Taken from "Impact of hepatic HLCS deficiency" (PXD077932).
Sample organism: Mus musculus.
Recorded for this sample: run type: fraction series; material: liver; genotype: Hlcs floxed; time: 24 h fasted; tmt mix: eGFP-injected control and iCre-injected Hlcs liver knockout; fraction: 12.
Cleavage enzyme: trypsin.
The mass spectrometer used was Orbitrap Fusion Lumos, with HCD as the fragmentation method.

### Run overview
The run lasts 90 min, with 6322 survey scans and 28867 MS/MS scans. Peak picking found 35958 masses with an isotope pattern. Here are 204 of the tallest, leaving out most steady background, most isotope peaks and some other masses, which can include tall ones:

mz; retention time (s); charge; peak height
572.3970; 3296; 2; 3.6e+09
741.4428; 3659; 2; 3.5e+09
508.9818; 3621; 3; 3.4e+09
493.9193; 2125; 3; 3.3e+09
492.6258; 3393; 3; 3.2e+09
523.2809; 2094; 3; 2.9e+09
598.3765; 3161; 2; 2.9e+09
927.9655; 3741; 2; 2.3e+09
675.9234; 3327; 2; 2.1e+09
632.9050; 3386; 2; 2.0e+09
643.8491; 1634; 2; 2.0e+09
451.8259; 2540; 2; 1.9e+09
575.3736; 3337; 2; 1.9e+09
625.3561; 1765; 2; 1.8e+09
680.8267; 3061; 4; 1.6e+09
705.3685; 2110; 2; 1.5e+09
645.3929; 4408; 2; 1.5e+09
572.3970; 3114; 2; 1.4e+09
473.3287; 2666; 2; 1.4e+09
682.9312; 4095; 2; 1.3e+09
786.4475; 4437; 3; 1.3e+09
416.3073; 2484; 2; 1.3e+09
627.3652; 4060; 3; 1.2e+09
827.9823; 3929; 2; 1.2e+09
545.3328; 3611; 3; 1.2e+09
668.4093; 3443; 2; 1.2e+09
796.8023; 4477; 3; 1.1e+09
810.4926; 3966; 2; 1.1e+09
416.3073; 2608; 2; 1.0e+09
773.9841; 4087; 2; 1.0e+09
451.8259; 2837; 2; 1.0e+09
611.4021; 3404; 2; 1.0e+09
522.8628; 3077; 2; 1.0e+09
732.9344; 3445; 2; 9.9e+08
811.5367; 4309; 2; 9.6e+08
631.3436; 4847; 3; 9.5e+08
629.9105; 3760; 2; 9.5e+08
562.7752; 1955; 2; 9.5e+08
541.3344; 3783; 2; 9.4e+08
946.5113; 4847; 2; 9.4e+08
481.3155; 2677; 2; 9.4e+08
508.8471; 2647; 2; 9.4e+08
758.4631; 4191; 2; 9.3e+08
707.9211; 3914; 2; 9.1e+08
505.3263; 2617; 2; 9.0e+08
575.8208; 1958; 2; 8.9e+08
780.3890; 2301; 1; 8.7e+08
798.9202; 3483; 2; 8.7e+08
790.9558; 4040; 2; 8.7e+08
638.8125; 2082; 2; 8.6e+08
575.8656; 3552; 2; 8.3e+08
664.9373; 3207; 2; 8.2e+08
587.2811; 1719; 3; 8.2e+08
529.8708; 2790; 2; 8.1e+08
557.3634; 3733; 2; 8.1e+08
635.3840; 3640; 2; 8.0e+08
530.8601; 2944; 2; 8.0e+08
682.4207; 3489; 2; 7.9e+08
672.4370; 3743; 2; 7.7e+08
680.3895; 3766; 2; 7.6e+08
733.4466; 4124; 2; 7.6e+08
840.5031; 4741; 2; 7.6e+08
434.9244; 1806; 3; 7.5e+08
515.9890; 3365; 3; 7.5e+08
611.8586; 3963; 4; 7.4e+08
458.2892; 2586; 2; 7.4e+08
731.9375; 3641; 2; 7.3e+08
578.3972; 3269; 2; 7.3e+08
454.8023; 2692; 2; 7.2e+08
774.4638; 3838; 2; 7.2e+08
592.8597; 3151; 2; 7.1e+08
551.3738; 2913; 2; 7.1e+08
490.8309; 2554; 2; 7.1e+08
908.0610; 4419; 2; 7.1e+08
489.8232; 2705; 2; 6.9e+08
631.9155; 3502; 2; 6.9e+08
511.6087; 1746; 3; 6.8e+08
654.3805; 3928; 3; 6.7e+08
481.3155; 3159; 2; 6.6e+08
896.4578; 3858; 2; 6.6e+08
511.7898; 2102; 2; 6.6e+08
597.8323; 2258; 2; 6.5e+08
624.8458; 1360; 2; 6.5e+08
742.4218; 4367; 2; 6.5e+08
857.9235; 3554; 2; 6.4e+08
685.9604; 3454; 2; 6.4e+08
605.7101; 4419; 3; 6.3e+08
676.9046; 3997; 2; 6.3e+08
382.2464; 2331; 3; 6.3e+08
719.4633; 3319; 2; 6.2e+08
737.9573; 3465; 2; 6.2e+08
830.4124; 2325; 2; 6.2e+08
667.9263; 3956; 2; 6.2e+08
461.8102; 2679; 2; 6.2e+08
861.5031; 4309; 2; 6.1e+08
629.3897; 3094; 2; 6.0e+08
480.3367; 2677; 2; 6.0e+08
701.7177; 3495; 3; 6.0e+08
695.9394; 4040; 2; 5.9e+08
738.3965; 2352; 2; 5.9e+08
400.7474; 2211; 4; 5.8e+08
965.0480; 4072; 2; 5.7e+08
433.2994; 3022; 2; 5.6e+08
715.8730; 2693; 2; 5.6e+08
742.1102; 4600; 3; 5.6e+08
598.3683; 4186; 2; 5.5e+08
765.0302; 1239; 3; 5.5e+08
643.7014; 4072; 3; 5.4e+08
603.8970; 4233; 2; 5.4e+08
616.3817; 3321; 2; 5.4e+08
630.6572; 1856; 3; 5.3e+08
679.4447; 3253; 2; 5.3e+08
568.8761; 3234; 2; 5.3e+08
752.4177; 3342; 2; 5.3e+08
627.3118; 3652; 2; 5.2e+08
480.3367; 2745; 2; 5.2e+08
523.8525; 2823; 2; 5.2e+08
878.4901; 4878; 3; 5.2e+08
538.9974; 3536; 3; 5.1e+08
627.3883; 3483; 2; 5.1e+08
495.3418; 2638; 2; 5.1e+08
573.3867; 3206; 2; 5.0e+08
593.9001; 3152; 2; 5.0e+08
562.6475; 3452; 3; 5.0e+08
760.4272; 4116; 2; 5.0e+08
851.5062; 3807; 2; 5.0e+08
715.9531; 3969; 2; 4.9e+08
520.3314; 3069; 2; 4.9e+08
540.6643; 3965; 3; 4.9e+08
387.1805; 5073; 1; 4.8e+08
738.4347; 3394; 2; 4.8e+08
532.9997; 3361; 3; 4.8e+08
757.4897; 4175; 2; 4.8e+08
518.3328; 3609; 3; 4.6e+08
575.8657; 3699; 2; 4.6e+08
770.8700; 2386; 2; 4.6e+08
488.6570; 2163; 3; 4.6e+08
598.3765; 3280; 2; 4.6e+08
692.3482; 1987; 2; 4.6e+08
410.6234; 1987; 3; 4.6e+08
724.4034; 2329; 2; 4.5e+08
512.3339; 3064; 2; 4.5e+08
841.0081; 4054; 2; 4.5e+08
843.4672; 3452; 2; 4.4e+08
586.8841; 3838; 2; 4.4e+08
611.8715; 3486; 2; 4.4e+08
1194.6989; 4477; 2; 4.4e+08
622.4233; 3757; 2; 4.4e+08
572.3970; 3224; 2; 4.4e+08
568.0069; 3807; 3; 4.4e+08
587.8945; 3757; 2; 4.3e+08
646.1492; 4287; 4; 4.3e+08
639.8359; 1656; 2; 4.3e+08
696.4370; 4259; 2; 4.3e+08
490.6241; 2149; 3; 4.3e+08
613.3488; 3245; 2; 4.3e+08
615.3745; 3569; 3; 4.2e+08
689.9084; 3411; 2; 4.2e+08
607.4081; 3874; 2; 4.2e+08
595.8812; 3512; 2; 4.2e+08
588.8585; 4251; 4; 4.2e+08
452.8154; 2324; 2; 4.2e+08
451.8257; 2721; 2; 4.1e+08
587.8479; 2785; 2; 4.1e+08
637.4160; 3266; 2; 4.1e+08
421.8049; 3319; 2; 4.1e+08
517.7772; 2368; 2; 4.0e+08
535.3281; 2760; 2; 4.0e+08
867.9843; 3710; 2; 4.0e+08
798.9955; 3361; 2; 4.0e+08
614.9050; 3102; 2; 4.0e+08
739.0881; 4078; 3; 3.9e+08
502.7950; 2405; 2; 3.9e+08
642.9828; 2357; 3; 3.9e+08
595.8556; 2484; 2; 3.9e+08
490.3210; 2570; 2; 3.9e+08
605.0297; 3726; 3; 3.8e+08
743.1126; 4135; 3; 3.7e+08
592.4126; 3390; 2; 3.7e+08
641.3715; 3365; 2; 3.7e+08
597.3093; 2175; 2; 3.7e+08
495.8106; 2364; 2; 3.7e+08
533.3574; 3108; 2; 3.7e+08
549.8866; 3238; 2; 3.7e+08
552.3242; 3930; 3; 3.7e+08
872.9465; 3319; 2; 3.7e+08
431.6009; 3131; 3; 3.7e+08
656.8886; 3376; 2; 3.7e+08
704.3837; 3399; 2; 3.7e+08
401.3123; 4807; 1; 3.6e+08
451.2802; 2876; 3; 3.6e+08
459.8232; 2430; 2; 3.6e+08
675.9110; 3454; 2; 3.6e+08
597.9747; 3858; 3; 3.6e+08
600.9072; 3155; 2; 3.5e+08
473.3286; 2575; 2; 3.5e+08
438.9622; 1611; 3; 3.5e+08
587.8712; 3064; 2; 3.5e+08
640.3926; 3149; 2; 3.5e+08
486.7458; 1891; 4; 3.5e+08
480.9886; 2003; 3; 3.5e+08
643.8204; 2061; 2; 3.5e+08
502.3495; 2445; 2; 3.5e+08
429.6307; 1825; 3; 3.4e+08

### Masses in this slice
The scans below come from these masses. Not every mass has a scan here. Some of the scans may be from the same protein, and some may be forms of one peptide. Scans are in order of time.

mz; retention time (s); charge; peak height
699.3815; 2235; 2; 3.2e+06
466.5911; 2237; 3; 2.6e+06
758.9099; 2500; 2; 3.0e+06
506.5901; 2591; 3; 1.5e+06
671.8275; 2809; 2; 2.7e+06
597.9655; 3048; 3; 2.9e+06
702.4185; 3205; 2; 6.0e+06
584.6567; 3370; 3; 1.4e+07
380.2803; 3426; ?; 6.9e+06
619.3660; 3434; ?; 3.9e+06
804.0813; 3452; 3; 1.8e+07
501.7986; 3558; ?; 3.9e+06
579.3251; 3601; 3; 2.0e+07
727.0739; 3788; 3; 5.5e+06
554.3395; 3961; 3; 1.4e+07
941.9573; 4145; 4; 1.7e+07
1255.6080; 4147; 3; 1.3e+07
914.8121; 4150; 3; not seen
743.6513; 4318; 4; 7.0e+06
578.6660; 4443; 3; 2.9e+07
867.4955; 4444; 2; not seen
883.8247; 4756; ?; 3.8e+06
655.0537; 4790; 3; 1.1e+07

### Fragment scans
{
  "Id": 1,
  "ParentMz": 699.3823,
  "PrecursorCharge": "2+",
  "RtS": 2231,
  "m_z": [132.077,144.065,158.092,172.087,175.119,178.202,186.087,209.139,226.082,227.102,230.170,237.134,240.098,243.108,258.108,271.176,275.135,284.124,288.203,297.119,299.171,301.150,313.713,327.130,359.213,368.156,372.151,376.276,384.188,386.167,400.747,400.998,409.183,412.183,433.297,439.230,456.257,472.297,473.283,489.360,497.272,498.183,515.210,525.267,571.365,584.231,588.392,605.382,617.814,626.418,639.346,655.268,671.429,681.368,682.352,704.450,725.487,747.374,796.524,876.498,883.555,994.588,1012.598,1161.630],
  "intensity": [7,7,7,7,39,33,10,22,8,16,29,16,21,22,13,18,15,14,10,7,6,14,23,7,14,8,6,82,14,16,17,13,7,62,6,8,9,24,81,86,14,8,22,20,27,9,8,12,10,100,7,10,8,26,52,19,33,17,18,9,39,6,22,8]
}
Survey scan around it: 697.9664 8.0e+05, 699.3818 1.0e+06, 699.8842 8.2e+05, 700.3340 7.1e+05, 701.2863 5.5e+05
Peak annotations:
- 626.42: y3
- 489.36: y2
- 376.28: y1
- 883.56: y6
- 725.49: y4
- 230.17: whole tag
- 1012.60: y7
- 515.21: b4
- 240.10: b2-H2O
- 796.52: y5
- 386.17: b3
- 258.11: b2
- 655.27: b6-H2O
- 584.23: b5-H2O
- 368.16: b3-H2O
- 498.18: b4-NH3
- 144.07: b1
- 372.15: int NQE
- 994.59: y7-H2O
Best match: [Acetyl]-TNQESAVHLK[TMT6plex]
Reliability: 99%
Next best: none close

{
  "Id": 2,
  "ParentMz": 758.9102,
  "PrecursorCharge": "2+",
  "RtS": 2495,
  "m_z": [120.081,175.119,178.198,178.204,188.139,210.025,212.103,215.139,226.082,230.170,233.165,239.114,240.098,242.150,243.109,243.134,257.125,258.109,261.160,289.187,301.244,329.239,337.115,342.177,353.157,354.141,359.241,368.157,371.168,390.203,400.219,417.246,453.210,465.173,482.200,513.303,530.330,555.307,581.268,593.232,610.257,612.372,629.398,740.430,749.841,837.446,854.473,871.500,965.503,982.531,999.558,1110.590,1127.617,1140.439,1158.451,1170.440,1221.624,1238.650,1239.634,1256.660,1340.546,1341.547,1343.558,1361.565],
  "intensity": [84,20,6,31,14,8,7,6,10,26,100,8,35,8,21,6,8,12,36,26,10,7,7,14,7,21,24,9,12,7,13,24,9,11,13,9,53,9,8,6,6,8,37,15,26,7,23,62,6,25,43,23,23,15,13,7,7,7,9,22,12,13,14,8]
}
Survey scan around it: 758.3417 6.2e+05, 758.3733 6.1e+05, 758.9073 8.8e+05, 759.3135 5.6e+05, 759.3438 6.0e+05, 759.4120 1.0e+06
Peak annotations: -
Best match: no reliable match

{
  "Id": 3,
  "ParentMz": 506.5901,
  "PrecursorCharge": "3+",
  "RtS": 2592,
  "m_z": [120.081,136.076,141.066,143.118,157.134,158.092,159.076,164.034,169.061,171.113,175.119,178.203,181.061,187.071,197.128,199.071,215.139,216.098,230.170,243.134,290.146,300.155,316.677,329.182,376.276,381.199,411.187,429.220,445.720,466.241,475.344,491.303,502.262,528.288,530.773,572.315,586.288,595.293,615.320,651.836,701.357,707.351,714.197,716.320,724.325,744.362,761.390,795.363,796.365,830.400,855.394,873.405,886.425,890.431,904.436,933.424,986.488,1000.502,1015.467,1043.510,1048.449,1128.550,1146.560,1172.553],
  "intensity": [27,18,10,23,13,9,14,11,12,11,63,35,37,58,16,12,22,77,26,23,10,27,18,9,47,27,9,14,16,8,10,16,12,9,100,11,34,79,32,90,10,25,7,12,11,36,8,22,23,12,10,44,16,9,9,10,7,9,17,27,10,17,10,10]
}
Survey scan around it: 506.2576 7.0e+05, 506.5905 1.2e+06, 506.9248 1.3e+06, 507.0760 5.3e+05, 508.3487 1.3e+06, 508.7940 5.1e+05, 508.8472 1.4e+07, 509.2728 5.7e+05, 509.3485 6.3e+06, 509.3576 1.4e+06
Peak annotations:
- 530.77: y9 2+
- 651.84: y11 2+
- 595.29: y10 2+
- 216.10: b2
- 175.12: y1
- 187.07: int EG
- 873.41: y7-NH3
- 744.36: y6-NH3
- 586.29: y10-H2O 2+
- 615.32: y5-NH3
- 300.16: int LEG
- 1043.51: y9-NH3
- 381.20: y6 2+
- 707.35: y12-NH3 2+
- 143.12: int GL-CO
- 243.13: int LE
- 215.14: int LE-CO
- 316.68: y5 2+
- 445.72: y7 2+
- 159.08: int EG-CO
- 429.22: y3-NH3
- 199.07: b2-NH3
- 502.26: y8 2+
- 169.06: int EG-H2O
- 171.11: int GL
- 1172.55: y10-NH3
- 290.15: y2
- 890.43: y7
- 528.29: y4-NH3
- 158.09: y1-NH3
- 329.18: b3
- 761.39: y6
- 986.49: y8-NH3
Best match: SQLEGLEESVRDR
Reliability: 99%
Next best: none close

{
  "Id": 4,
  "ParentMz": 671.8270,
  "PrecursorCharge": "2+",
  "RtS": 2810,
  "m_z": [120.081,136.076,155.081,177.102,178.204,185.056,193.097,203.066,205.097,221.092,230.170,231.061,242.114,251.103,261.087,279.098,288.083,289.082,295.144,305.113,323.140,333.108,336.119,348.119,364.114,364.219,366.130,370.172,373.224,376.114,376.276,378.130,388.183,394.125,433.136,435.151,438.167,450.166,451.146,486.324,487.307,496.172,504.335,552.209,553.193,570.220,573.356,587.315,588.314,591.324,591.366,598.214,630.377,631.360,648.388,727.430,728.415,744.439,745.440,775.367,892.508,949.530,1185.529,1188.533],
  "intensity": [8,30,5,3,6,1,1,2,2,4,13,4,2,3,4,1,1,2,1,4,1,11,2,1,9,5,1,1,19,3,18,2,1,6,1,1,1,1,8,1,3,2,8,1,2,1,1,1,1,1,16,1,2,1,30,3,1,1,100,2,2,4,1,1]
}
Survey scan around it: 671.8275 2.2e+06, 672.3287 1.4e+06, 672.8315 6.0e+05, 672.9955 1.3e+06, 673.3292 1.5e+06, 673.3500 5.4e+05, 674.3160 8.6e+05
Peak annotations:
- 745.44: y5
- 648.39: y4
- 136.08: imm(Y)
- 373.22: y5 2+
- 376.28: y1
- 591.37: y3
- 230.17: whole tag
- 120.08: imm(F)
- 504.34: y2
- 451.15: b4
- 394.13: b3
- 155.08: int PG
- 364.22: y5-H2O 2+
- 231.06: b2
- 221.09: int YG
- 949.53: y7
- 376.11: b3-H2O
- 727.43: y5-H2O
- 251.10: int DY-CO
- 177.10: int GF-CO
- 487.31: y2-NH3
- 892.51: y6
- 336.12: int DYG
- 630.38: y4-H2O
- 242.11: int PGS
- 203.07: a2
- 205.10: int GF
- 370.17: int PGSQ
- 728.42: y5-NH3
- 573.36: y3-H2O
- 193.10: int YG-CO
- 631.36: y4-NH3
- 366.13: a3
- 279.10: int DY
- 433.14: b4-H2O
- 598.21: b5
- 486.32: y2-H2O
- 570.22: a5
Best match: DDYGFPGSQK[TMT6plex]
Reliability: 99%
Next best: none close

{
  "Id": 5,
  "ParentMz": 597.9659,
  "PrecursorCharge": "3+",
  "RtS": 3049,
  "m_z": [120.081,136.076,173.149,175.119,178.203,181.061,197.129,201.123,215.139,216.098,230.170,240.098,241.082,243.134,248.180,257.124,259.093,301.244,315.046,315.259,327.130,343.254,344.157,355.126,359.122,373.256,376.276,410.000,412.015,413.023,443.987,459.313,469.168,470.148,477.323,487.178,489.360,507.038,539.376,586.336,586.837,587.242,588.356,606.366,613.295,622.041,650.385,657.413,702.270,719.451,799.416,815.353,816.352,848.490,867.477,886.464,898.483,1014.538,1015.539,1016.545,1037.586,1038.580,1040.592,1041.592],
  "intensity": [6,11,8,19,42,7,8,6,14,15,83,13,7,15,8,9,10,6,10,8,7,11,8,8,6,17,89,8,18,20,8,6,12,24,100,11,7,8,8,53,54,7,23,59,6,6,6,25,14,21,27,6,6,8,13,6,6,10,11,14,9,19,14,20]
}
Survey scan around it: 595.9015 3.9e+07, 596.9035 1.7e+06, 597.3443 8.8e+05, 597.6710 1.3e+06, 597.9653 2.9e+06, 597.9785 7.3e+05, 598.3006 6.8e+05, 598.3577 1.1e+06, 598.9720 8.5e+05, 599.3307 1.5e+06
Peak annotations:
- 477.32: y2
- 376.28: y1
- 230.17: whole tag
- 606.37: y3
- 588.36: y3-H2O
- 719.45: y4
- 216.10: b2
- 702.27: b6
- 487.18: int QQDD
- 848.49: y5
- 344.16: b3
- 587.24: b5
- 327.13: b3-NH3
- 459.31: y2-H2O
- 816.35: b7 iso1
- 815.35: b7
- 359.12: int QDD
Best match: SQQQDDIEELETK[TMT6plex]
Reliability: 99%
Next best: none close

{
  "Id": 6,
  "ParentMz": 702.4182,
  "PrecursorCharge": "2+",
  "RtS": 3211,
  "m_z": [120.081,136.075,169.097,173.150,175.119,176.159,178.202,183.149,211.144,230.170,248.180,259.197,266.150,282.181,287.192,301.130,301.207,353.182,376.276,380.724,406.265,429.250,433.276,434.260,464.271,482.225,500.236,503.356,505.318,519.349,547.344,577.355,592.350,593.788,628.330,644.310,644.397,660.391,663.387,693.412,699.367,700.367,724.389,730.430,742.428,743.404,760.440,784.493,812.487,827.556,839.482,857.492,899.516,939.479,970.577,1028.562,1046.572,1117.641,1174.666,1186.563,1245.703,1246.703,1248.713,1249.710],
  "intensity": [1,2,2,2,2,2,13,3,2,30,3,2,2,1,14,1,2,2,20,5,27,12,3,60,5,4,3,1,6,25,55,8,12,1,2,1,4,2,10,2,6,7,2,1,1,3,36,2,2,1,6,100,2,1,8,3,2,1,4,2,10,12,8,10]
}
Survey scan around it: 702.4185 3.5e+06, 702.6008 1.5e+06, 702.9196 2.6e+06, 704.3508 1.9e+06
Peak annotations:
- 857.49: y6
- 434.26: b2
- 547.34: b3
- 760.44: y5
- 230.17: whole tag
- 406.27: a2
- 519.35: a3
- 376.28: y1
- 287.19: b1
- 592.35: y3
- 429.25: y6 2+
- 663.39: y4
- 970.58: y7
- 839.48: y6-H2O
- 505.32: y2
- 380.72: y5 2+
- 644.40: b4
- 482.23: int PPASE
- 183.15: int LP-CO
- 1028.56: b8
- 812.49: b6
- 899.52: b7
- 259.20: a1
- 784.49: a6
- 353.18: int PPAS
- 266.15: int PPA
- 211.14: int LP
- 693.41: precursor-H2O 2+
- 169.10: int PA
- 120.08: imm(F)
- 1117.64: y8
- 742.43: y5-H2O
Best match: [TMT6plex]-GFLPPASEK[TMT6plex]
Reliability: 99%
Next best: none close

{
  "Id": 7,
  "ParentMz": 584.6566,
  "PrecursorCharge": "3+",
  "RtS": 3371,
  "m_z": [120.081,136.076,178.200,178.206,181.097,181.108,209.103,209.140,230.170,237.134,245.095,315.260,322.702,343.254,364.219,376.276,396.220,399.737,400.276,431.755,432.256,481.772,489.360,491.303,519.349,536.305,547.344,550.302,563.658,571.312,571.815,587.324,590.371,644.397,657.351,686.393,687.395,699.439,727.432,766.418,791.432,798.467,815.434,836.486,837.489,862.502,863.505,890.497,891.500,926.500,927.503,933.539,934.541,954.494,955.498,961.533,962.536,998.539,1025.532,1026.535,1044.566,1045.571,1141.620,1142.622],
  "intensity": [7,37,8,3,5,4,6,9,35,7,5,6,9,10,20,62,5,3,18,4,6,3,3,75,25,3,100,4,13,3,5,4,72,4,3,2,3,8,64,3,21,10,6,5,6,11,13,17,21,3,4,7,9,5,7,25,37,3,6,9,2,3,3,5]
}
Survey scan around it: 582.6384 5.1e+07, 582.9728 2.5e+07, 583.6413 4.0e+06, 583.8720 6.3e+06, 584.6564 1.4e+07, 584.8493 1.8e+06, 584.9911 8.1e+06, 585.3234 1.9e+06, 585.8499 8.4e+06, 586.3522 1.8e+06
Peak annotations:
- 547.34: b3
- 491.30: y2
- 590.37: y3
- 727.43: y4
- 376.28: y1
- 136.08: imm(Y)
- 230.17: whole tag
- 961.53: y6
- 519.35: a3
- 791.43: b5
- 364.22: y4 2+
- 400.28: b2
- 890.50: b6-CH4SO
- 798.47: y5
- 343.25: b1
- 209.14: int HV-CO
- 237.13: int HV
- 120.08: imm(F)
- 315.26: a1
- 209.10: int AH
- 1025.53: b7
- 245.10: int PM[Oxidation]
- 954.49: b6
- 181.11: int AH-CO
- 644.40: b4
- 926.50: a6
- 399.74: y5 2+
- 1045.57: y7-CH4SO iso1
- 1141.62: y8-CH4SO
- 1044.57: y7-CH4SO
Best match: [TMT6plex]-LGFPM[Oxidation]YAHVDK[TMT6plex]
Reliability: 99%
Next best: none close

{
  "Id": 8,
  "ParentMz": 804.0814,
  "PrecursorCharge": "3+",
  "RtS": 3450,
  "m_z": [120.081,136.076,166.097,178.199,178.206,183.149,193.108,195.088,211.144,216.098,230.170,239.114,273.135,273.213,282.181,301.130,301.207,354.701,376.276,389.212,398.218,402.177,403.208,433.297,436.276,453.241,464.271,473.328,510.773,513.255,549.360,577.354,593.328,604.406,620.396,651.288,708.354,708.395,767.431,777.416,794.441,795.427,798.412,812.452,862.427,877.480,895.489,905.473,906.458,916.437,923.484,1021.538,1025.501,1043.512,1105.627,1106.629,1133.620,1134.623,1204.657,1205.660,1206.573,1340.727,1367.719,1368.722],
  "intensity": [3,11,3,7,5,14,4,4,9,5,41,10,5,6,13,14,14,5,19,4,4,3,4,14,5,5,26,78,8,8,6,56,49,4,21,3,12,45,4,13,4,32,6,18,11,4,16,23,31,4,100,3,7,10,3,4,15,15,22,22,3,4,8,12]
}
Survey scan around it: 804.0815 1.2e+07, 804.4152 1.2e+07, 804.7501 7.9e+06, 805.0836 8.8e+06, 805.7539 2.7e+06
Peak annotations:
- 923.48: b6
- 577.35: b3
- 593.33: y3
- 708.40: b4
- 230.17: whole tag
- 795.43: b5
- 906.46: y6
- 464.27: b2
- 905.47: b6-H2O
- 1205.66: b9 iso1
- 1204.66: b9
- 376.28: y1
- 895.49: a6
- 1134.62: b8 iso1
- 1133.62: b8
- 183.15: int PL-CO
- 301.21: b1
- 433.30: y2
- 301.13: int YH
- 282.18: int PLA
- 777.42: b5-H2O
- 708.35: y4
- 1368.72: b10 iso1
- 136.08: imm(Y)
- 239.11: int HT
- 1043.51: y7
- 211.14: int PL
- 1367.72: b10
- 513.26: y7-H2O 2+
- 1025.50: y7-H2O
- 549.36: a3
- 798.41: precursor-NH3 3+
- 273.21: a1
- 216.10: int SQ
- 436.28: a2
- 273.14: int YH-CO
- 403.21: y5 2+
- 767.43: a5
- 1106.63: a8 iso1
- 1105.63: a8
- 402.18: int YHT
- 1206.57: y8
Best match: [TMT6plex]-AYLMSQPLAYHTPDC[Carbamidomethyl]GK[TMT6plex]
Reliability: 99%
Next best: none close

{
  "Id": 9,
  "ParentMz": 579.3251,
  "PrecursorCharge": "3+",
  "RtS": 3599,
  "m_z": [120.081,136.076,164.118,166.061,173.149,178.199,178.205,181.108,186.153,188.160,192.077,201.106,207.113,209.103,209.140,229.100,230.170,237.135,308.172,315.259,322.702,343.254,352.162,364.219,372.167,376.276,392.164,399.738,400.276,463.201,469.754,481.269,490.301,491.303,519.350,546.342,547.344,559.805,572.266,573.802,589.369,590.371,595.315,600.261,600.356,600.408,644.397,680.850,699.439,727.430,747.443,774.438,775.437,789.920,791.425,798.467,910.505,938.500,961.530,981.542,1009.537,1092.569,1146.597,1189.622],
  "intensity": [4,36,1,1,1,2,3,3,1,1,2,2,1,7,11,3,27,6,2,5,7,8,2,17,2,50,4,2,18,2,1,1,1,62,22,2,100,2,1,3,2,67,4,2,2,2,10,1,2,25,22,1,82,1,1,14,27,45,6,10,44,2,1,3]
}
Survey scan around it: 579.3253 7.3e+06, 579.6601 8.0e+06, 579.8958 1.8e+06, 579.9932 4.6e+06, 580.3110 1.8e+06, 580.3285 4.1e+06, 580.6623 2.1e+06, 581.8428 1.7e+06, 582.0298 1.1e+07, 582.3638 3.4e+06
Against scan 7, the neutral mass is about 15.99 Da lighter. The peaks in common include scan 7's y1, y2, y3, y4, y4 2+, y5, y5 2+ and y6. Shifted by that mass: that scan's b5 to 775.44, b6 to 938.50, b7 to 1009.54.
Peak annotations:
- 547.34: b3
- 775.44: b5
- 590.37: y3
- 491.30: y2
- 376.28: y1
- 938.50: b6
- 1009.54: b7
- 136.08: imm(Y)
- 910.51: a6
- 230.17: whole tag
- 727.43: y4
- 747.44: a5
- 519.35: a3
- 400.28: b2
- 364.22: y4 2+
- 798.47: y5
- 209.14: int HV-CO
- 644.40: b4
- 981.54: a7
- 343.25: b1
- 209.10: int AH
- 961.53: y6
- 237.14: int HV
- 315.26: a1
- 120.08: imm(F)
- 392.16: int PMY
- 595.32: y8 2+
- 229.10: int PM
- 1189.62: y8
- 181.11: int AH-CO
- 573.80: b8 2+
- 372.17: int YAH
- 399.74: y5 2+
- 201.11: int PM-CO
- 600.26: int PMYAH
- 1092.57: y7
- 308.17: int AHV
- 352.16: int HVD
- 463.20: int PMYA
- 481.27: y6 2+
- 680.85: b10 2+
- 1146.60: b8
Best match: [TMT6plex]-LGFPMYAHVDK[TMT6plex]
Reliability: 99%
Next best: none close

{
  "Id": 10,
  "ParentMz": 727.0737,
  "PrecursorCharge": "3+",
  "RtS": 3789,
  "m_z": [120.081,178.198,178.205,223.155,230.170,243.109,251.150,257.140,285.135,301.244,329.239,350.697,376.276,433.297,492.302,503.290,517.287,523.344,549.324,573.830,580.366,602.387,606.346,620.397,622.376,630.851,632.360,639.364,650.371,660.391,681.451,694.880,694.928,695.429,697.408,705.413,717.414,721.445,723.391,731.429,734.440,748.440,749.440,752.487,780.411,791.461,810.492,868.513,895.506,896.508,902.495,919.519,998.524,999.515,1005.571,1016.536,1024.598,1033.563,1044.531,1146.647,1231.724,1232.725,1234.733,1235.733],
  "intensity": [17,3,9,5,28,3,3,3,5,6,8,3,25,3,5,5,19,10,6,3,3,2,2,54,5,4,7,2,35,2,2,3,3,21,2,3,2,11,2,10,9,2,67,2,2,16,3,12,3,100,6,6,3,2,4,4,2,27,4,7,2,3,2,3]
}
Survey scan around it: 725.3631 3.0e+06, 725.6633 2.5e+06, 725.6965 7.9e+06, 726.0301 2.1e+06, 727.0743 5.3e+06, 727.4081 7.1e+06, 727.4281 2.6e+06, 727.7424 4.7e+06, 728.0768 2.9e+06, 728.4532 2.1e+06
Peak annotations:
- 896.51: b6
- 749.44: b5
- 620.40: y3
- 650.37: b4
- 230.17: whole tag
- 1033.56: b7
- 376.28: y1
- 517.29: b7 2+
- 120.08: imm(F)
- 791.46: y5
- 868.51: a6
- 721.45: a5
- 731.43: b5-H2O
- 523.34: y2
- 734.44: y4
- 329.24: b1
- 1146.65: b8
- 632.36: b4-H2O
- 902.50: y6-NH3
- 301.24: a1
- 919.52: y6
- 549.32: b3
- 622.38: a4
- 492.30: b2
- 285.14: int FH
- 223.16: int HI-CO
- 630.85: b9 2+
- 1016.54: y7-NH3
- 1005.57: a7
- 257.14: int FH-CO
- 243.11: int NQ
- 573.83: b8 2+
- 251.15: int HI
- 694.88: b10 2+
- 717.41: y4-NH3
- 602.39: y3-H2O
- 723.39: b11 2+
- 780.41: b12 2+
Best match: [TMT6plex]-VYGTVFHINQGNPFK[TMT6plex]
Reliability: 99%
Next best: none close

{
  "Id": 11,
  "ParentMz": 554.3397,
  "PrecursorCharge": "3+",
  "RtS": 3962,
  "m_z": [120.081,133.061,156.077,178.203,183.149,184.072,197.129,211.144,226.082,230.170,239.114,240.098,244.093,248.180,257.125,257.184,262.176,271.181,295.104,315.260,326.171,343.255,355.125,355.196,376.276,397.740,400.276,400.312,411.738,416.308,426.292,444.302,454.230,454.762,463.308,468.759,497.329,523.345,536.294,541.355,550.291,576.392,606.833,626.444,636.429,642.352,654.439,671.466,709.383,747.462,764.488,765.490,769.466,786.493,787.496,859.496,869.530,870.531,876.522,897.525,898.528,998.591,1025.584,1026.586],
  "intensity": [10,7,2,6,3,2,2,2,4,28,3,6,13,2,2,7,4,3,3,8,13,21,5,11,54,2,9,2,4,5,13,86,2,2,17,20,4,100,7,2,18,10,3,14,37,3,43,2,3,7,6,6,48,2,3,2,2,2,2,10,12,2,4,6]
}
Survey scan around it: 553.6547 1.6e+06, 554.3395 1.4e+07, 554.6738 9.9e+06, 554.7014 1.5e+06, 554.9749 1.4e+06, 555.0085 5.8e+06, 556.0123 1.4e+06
Peak annotations:
- 523.35: y2
- 444.30: b2
- 376.28: y1
- 769.47: b5
- 654.44: b4
- 636.43: y3
- 230.17: whole tag
- 343.26: b1
- 626.44: a4
- 244.09: int DQ
- 326.17: int PLD
- 426.29: b2-H2O
- 897.53: b6
- 120.08: imm(F)
- 315.26: a1
- 747.46: y4-NH3
- 764.49: y4
- 416.31: a2
- 262.18: y2 2+
- 1025.58: b7
- 183.15: int PL-CO
- 870.53: a6 iso1
- 211.14: int PL
- 869.53: a6
- 541.36: b3
- 454.23: int PLDQ
- 257.13: int QQ
Best match: [TMT6plex]-LTPLDQQLFK[TMT6plex]
Reliability: 99%
Next best: none close

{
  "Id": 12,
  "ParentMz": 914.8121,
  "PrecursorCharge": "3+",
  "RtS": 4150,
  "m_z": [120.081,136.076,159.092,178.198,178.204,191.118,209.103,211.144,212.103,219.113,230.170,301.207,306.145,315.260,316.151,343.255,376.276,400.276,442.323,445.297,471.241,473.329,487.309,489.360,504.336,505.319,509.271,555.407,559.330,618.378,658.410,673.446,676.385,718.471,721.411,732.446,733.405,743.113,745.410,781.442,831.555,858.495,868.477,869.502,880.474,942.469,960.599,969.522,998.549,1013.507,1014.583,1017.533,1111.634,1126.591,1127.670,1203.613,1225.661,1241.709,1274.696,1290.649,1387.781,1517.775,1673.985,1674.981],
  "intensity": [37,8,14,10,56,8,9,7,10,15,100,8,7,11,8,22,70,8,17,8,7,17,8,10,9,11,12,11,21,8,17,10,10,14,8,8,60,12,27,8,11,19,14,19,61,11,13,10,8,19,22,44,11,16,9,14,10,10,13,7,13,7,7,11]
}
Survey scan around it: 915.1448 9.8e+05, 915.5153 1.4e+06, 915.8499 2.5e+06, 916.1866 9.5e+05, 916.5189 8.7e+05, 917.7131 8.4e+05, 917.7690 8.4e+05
Peak annotations:
- 230.17: whole tag
- 376.28: y1
- 880.47: y6
- 733.41: y5
- 1017.53: y7
- 120.08: imm(F)
- 1013.51: b10
- 1126.59: b11
- 219.11: b2
- 159.09: imm(W)
- 1203.61: y8
- 509.27: y7 2+
- 942.47: b9
- 505.32: y2
- 676.39: y4
- 1225.66: b12
- 487.31: y2-H2O
- 316.15: int SLD
- 191.12: a2
- 306.15: b3
- 1517.78: y11
Best match: FASLDVTHAALVNSLWHFGGNEK[TMT6plex]
Reliability: 99%
Next best: none close

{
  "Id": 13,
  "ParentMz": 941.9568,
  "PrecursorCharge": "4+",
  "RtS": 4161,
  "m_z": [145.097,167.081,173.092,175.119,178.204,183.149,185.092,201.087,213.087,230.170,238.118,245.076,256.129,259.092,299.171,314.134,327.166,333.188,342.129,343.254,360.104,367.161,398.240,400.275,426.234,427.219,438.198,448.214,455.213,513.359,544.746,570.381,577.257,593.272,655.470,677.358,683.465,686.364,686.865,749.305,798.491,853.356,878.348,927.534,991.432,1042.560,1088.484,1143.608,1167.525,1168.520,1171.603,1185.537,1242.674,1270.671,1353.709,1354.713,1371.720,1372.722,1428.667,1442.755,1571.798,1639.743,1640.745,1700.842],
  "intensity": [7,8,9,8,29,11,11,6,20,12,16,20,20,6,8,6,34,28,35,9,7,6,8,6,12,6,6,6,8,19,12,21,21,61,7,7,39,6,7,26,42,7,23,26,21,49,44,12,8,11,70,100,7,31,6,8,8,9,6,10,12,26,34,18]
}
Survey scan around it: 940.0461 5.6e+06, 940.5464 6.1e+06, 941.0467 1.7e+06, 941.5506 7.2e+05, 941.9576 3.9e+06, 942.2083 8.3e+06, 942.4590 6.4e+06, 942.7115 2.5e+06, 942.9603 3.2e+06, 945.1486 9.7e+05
Peak annotations:
- 1185.54: y11
- 1171.60: b9
- 593.27: y11 2+
- 1042.56: b8
- 1088.48: y10
- 798.49: b6
- 683.47: b5
- 342.13: int PDE
- 1640.75: y15 iso1
- 327.17: int PSAA
- 1270.67: b10
- 333.19: y3
- 749.31: y7
- 927.53: b7
- 1639.74: y15
- 878.35: y8
- 577.26: y5
- 570.38: b4
- 991.43: y9
- 245.08: int DE
- 256.13: int PSA
- 213.09: int PD
- 513.36: b3
- 1700.84: b14
- 238.12: int PSA-H2O
- 230.17: whole tag
- 426.23: int PSAAV
- 1143.61: a9
- 1571.80: b13
- 544.75: y10 2+
- 1168.52: y11-NH3
- 185.09: int PS
- 1442.76: b12
- 173.09: int TA
- 343.25: b1
- 1372.72: b11 iso1
- 1371.72: b11
- 175.12: y1
- 1354.71: b11-H2O iso1
- 167.08: int PS-H2O
- 455.21: int PDEI
- 1167.53: y11-H2O
- 360.10: int DED
- 145.10: int TA-CO
- 655.47: a5
- 1242.67: a10
- 201.09: int AE
- 259.09: int EE
- 1353.71: b11-H2O
- 448.21: y4
- 400.28: b2
- 314.13: int EPS
Best match: [TMT6plex]-LGLGIDEDEVTAEEPSAAVPDEIPPLEGDEDASR
Reliability: 99%
Next best: none close

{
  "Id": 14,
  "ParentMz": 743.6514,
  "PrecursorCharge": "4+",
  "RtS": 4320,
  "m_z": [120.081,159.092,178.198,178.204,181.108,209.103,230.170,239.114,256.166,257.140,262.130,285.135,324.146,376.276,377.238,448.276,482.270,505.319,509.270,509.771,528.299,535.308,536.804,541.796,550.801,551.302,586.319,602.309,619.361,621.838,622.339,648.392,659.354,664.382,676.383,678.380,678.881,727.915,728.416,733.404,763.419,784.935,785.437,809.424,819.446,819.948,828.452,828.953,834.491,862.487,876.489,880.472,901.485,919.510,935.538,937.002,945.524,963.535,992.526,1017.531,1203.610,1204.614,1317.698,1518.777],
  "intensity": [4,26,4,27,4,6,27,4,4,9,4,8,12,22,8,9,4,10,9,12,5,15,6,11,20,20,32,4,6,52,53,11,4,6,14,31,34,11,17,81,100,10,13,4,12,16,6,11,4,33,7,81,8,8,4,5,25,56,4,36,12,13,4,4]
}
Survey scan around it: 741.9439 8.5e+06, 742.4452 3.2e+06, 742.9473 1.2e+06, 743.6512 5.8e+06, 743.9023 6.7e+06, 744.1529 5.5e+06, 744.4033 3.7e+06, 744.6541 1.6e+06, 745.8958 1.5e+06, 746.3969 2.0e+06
Compared with scan 12, the neutral mass is about 229.16 Da heavier. Shared peaks include scan 12's y1, y2, y4, y5, y6, y7, y7 2+ and y8. Moved by the same mass: that scan's b2 to 448.28, b3 to 535.31.
Peak annotations:
- 763.42: b5
- 880.47: y6
- 733.40: y5
- 963.54: b7
- 622.34: b10 2+ iso1
- 621.84: b10 2+
- 1017.53: y7
- 678.88: b11 2+ iso1
- 862.49: b6
- 586.32: b9 2+
- 678.38: b11 2+
- 230.17: whole tag
- 159.09: imm(W)
- 945.52: b7-H2O
- 376.28: y1
- 550.80: b8 2+
- 551.30: b8 2+ iso1
- 728.42: b12 2+ iso1
- 819.95: b14-H2O 2+ iso1
- 535.31: b3
- 676.38: y4
- 1204.61: y8 iso1
- 785.44: b13 2+ iso1
- 324.15: int WH
- 1203.61: y8
- 819.45: b14-H2O 2+
- 509.77: y7 2+ iso1
- 727.92: b12 2+
- 648.39: b4
- 541.80: b8-H2O 2+
- 828.95: b14 2+ iso1
- 505.32: y2
- 784.94: b13 2+
- 448.28: b2
- 509.27: y7 2+
- 257.14: int HF-CO
- 377.24: b1
- 285.14: int HF
- 876.49: b15-NH3 2+
- 828.45: b14 2+
- 209.10: int HA
- 619.36: y3
- 120.08: imm(F)
- 256.17: int AAL
- 659.35: y4-NH3
- 181.11: int HA-CO
- 239.11: int TH
- 935.54: a7
- 602.31: y8 2+
- 834.49: a6
Best match: [TMT6plex]-FASLDVTHAALVNSLWHFGGNEK[TMT6plex]
Reliability: 99%
Next best: none close

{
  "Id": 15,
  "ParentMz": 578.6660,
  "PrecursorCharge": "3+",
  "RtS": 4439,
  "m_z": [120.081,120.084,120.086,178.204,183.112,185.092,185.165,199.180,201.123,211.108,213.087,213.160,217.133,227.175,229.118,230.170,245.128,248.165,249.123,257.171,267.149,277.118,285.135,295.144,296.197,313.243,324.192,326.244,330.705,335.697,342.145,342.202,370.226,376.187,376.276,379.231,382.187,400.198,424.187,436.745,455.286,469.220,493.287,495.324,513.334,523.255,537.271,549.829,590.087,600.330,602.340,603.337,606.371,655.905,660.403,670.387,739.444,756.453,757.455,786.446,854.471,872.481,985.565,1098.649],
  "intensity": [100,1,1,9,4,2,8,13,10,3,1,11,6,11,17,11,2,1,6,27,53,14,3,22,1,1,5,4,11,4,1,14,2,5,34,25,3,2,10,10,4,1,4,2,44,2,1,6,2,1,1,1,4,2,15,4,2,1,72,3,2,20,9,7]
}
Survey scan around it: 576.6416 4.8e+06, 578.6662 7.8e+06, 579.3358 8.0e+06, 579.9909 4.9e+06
Peak annotations:
- 120.08: imm(F)
- 757.46: y4
- 267.15: a2
- 513.33: y2
- 376.28: y1
- 257.17: y2 2+
- 379.23: y4 2+
- 295.14: b2
- 872.48: y5
- 229.12: int EV
- 660.40: y3
- 342.20: int EVI
- 277.12: int FE
- 199.18: int IL-CO
- 230.17: whole tag
- 213.16: int VI
- 330.71: y3 2+
- 227.18: int IL
- 201.12: int EV-CO
- 424.19: b3
- 436.75: y5 2+
- 985.57: y6
- 185.17: int VI-CO
- 1098.65: y7
- 549.83: y7 2+
- 249.12: int FE-CO
- 217.13: int PF-CO
- 376.19: int FEV
- 324.19: int EVI-H2O
- 455.29: int EVIL
- 493.29: y6 2+
- 606.37: y8 2+
- 326.24: int VIL
- 382.19: int PFH
- 211.11: int EV-H2O
- 285.14: int FH
- 245.13: int PF
- 185.09: int DP-CO
- 854.47: y5-H2O
- 495.32: y2-H2O
- 523.26: b4
- 739.44: y4-H2O
- 655.91: y9 2+
- 213.09: int DP
Best match: FFEVILIDPFHK[TMT6plex]
Reliability: 99%
Next best: none close

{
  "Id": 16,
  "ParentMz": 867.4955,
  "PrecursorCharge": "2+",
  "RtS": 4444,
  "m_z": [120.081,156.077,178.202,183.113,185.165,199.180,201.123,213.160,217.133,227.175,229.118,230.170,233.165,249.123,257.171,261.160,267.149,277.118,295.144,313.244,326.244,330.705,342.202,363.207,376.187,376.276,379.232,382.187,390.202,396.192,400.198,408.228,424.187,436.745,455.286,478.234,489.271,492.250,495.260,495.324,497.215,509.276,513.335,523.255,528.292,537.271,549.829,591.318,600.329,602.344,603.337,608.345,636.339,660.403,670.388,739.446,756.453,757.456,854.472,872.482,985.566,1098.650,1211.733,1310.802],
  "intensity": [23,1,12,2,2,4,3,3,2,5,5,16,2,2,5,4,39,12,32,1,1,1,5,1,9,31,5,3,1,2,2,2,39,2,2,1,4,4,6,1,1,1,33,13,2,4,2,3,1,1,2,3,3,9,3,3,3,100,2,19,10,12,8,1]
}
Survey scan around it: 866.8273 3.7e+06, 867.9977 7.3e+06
Same neutral mass as scan 15, at another charge and at about the same time. The peaks in common include that scan's y1, y2, y3, y4, y5, y6, y7 and y7 2+.
Peak annotations:
- 757.46: y4
- 424.19: b3
- 267.15: a2
- 513.34: y2
- 295.14: b2
- 376.28: y1
- 120.08: imm(F)
- 872.48: y5
- 230.17: whole tag
- 523.26: b4
- 1098.65: y7
- 277.12: int FE
- 985.57: y6
- 376.19: int FEV
- 660.40: y3
- 1211.73: y8
- 495.26: a4
- 342.20: int EVI
- 227.18: int IL
- 229.12: int EV
- 489.27: int FEVI
- 199.18: int IL-CO
- 636.34: b5
- 739.45: y4-H2O
- 201.12: int EV-CO
- 382.19: int PFH
- 608.35: a5
- 213.16: int VI
- 396.19: a3
- 455.29: int EVIL
- 549.83: y7 2+
- 185.17: int VI-CO
- 249.12: int FE-CO
- 854.47: y5-H2O
- 1310.80: y9
- 326.24: int VIL
- 497.22: int DPFH
- 495.32: y2-H2O
Best match: FFEVILIDPFHK[TMT6plex]
Reliability: 99%
Next best: none close

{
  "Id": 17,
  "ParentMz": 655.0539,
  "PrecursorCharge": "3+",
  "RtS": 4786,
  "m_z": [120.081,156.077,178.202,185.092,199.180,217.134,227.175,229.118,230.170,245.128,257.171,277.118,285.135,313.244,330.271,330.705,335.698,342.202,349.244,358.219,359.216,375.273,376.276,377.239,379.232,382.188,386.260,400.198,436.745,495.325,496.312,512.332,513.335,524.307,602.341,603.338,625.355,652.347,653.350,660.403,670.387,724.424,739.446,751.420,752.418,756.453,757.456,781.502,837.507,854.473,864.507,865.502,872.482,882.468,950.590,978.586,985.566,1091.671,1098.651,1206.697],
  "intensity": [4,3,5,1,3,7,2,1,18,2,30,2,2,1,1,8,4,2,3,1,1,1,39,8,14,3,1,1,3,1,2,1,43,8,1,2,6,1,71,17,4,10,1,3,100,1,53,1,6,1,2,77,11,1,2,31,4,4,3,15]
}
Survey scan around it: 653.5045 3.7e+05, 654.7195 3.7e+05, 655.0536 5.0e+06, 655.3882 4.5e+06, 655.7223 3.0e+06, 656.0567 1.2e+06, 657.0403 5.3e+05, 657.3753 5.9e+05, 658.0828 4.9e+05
Compared with scan 16, the neutral mass is about 229.16 Da heavier. Shared peaks include scan 16's y1, y2, y3, y4, y5, y6 and y7. Moved by the same mass: scan 16's b2 to 524.31, b3 to 653.35, b4 to 752.42, b5 to 865.50.
Peak annotations:
- 752.42: b4
- 865.50: b5
- 653.35: b3
- 757.46: y4
- 513.34: y2
- 376.28: y1
- 978.59: b6
- 257.17: y2 2+
- 230.17: whole tag
- 660.40: y3
- 1206.70: b8
- 379.23: y4 2+
- 872.48: y5
- 724.42: a4
- 524.31: b2
- 330.71: y3 2+
- 377.24: b1
- 217.13: int PF-CO
- 837.51: a5
- 625.36: a3
- 985.57: y6
- 120.08: imm(F)
- 1091.67: b7
- 199.18: int IL-CO
- 349.24: a1
- 1098.65: y7
- 436.75: y5 2+
- 382.19: int PFH
- 285.14: int FH
- 342.20: int EVI
- 950.59: a6
- 496.31: a2
- 227.18: int IL
- 245.13: int PF
- 277.12: int FE
- 495.33: y2-H2O
- 854.47: y5-H2O
- 739.45: y4-H2O
- 229.12: int EV
Best match: [TMT6plex]-FFEVILIDPFHK[TMT6plex]
Reliability: 99%
Next best: none close

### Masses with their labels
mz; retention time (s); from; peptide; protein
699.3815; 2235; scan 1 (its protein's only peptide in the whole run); [Acetyl]-TNQESAVHLK[TMT6plex]; Nt5c3a (rests on one peptide)
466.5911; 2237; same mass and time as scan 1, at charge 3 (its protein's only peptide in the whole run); [Acetyl]-TNQESAVHLK[TMT6plex]; Nt5c3a (rests on one peptide)
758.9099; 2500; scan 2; not assigned; -
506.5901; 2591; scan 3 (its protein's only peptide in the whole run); SQLEGLEESVRDR; Plxnb2 (rests on one peptide)
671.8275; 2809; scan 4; DDYGFPGSQK[TMT6plex]; Wnk1
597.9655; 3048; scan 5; SQQQDDIEELETK[TMT6plex]; Wnk1
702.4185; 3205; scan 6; [TMT6plex]-GFLPPASEK[TMT6plex]; Bhmt (or a close relative)
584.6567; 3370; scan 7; [TMT6plex]-LGFPM[Oxidation]YAHVDK[TMT6plex]; Keg1
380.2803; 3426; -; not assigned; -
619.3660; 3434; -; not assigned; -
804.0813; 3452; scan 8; [TMT6plex]-AYLMSQPLAYHTPDC[Carbamidomethyl]GK[TMT6plex]; Bhmt
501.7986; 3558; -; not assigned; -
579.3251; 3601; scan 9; [TMT6plex]-LGFPMYAHVDK[TMT6plex]; Keg1
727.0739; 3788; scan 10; [TMT6plex]-VYGTVFHINQGNPFK[TMT6plex]; Keg1
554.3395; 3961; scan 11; [TMT6plex]-LTPLDQQLFK[TMT6plex]; Keg1
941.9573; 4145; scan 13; [TMT6plex]-LGLGIDEDEVTAEEPSAAVPDEIPPLEGDEDASR; Hsp90ab1
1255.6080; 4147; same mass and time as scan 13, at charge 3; [TMT6plex]-LGLGIDEDEVTAEEPSAAVPDEIPPLEGDEDASR; Hsp90ab1
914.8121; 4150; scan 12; FASLDVTHAALVNSLWHFGGNEK[TMT6plex]; Keg1
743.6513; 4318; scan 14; [TMT6plex]-FASLDVTHAALVNSLWHFGGNEK[TMT6plex]; Keg1
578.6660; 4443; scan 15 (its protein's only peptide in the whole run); FFEVILIDPFHK[TMT6plex]; Rpl15 (rests on one peptide)
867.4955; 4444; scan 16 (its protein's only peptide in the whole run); FFEVILIDPFHK[TMT6plex]; Rpl15 (rests on one peptide)
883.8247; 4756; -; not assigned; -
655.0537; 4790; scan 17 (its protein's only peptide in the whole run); [TMT6plex]-FFEVILIDPFHK[TMT6plex]; Rpl15 (rests on one peptide)

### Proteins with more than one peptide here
- Scans 4 and 5: 2 peptides of Serine/threonine-protein kinase WNK1 (Wnk1, P83741). These scans cover residues 198-210 and 1208-1217 of its 2377 residues.
- Scans 6 and 8: 2 peptides of Betaine--homocysteine S-methyltransferase 1 (Bhmt, O35490). These scans cover residues 242-258 and 319-327 of its 407 residues. 1 of the peptides could also come from a close relative.
- Scans 7, 9, 10, 11, 12 and 14: 4 peptides of Glycine N-acyltransferase-like protein Keg1 (Keg1, Q9DCY0). These scans cover residues 27-41, 159-191 and 256-266 of its 295 residues.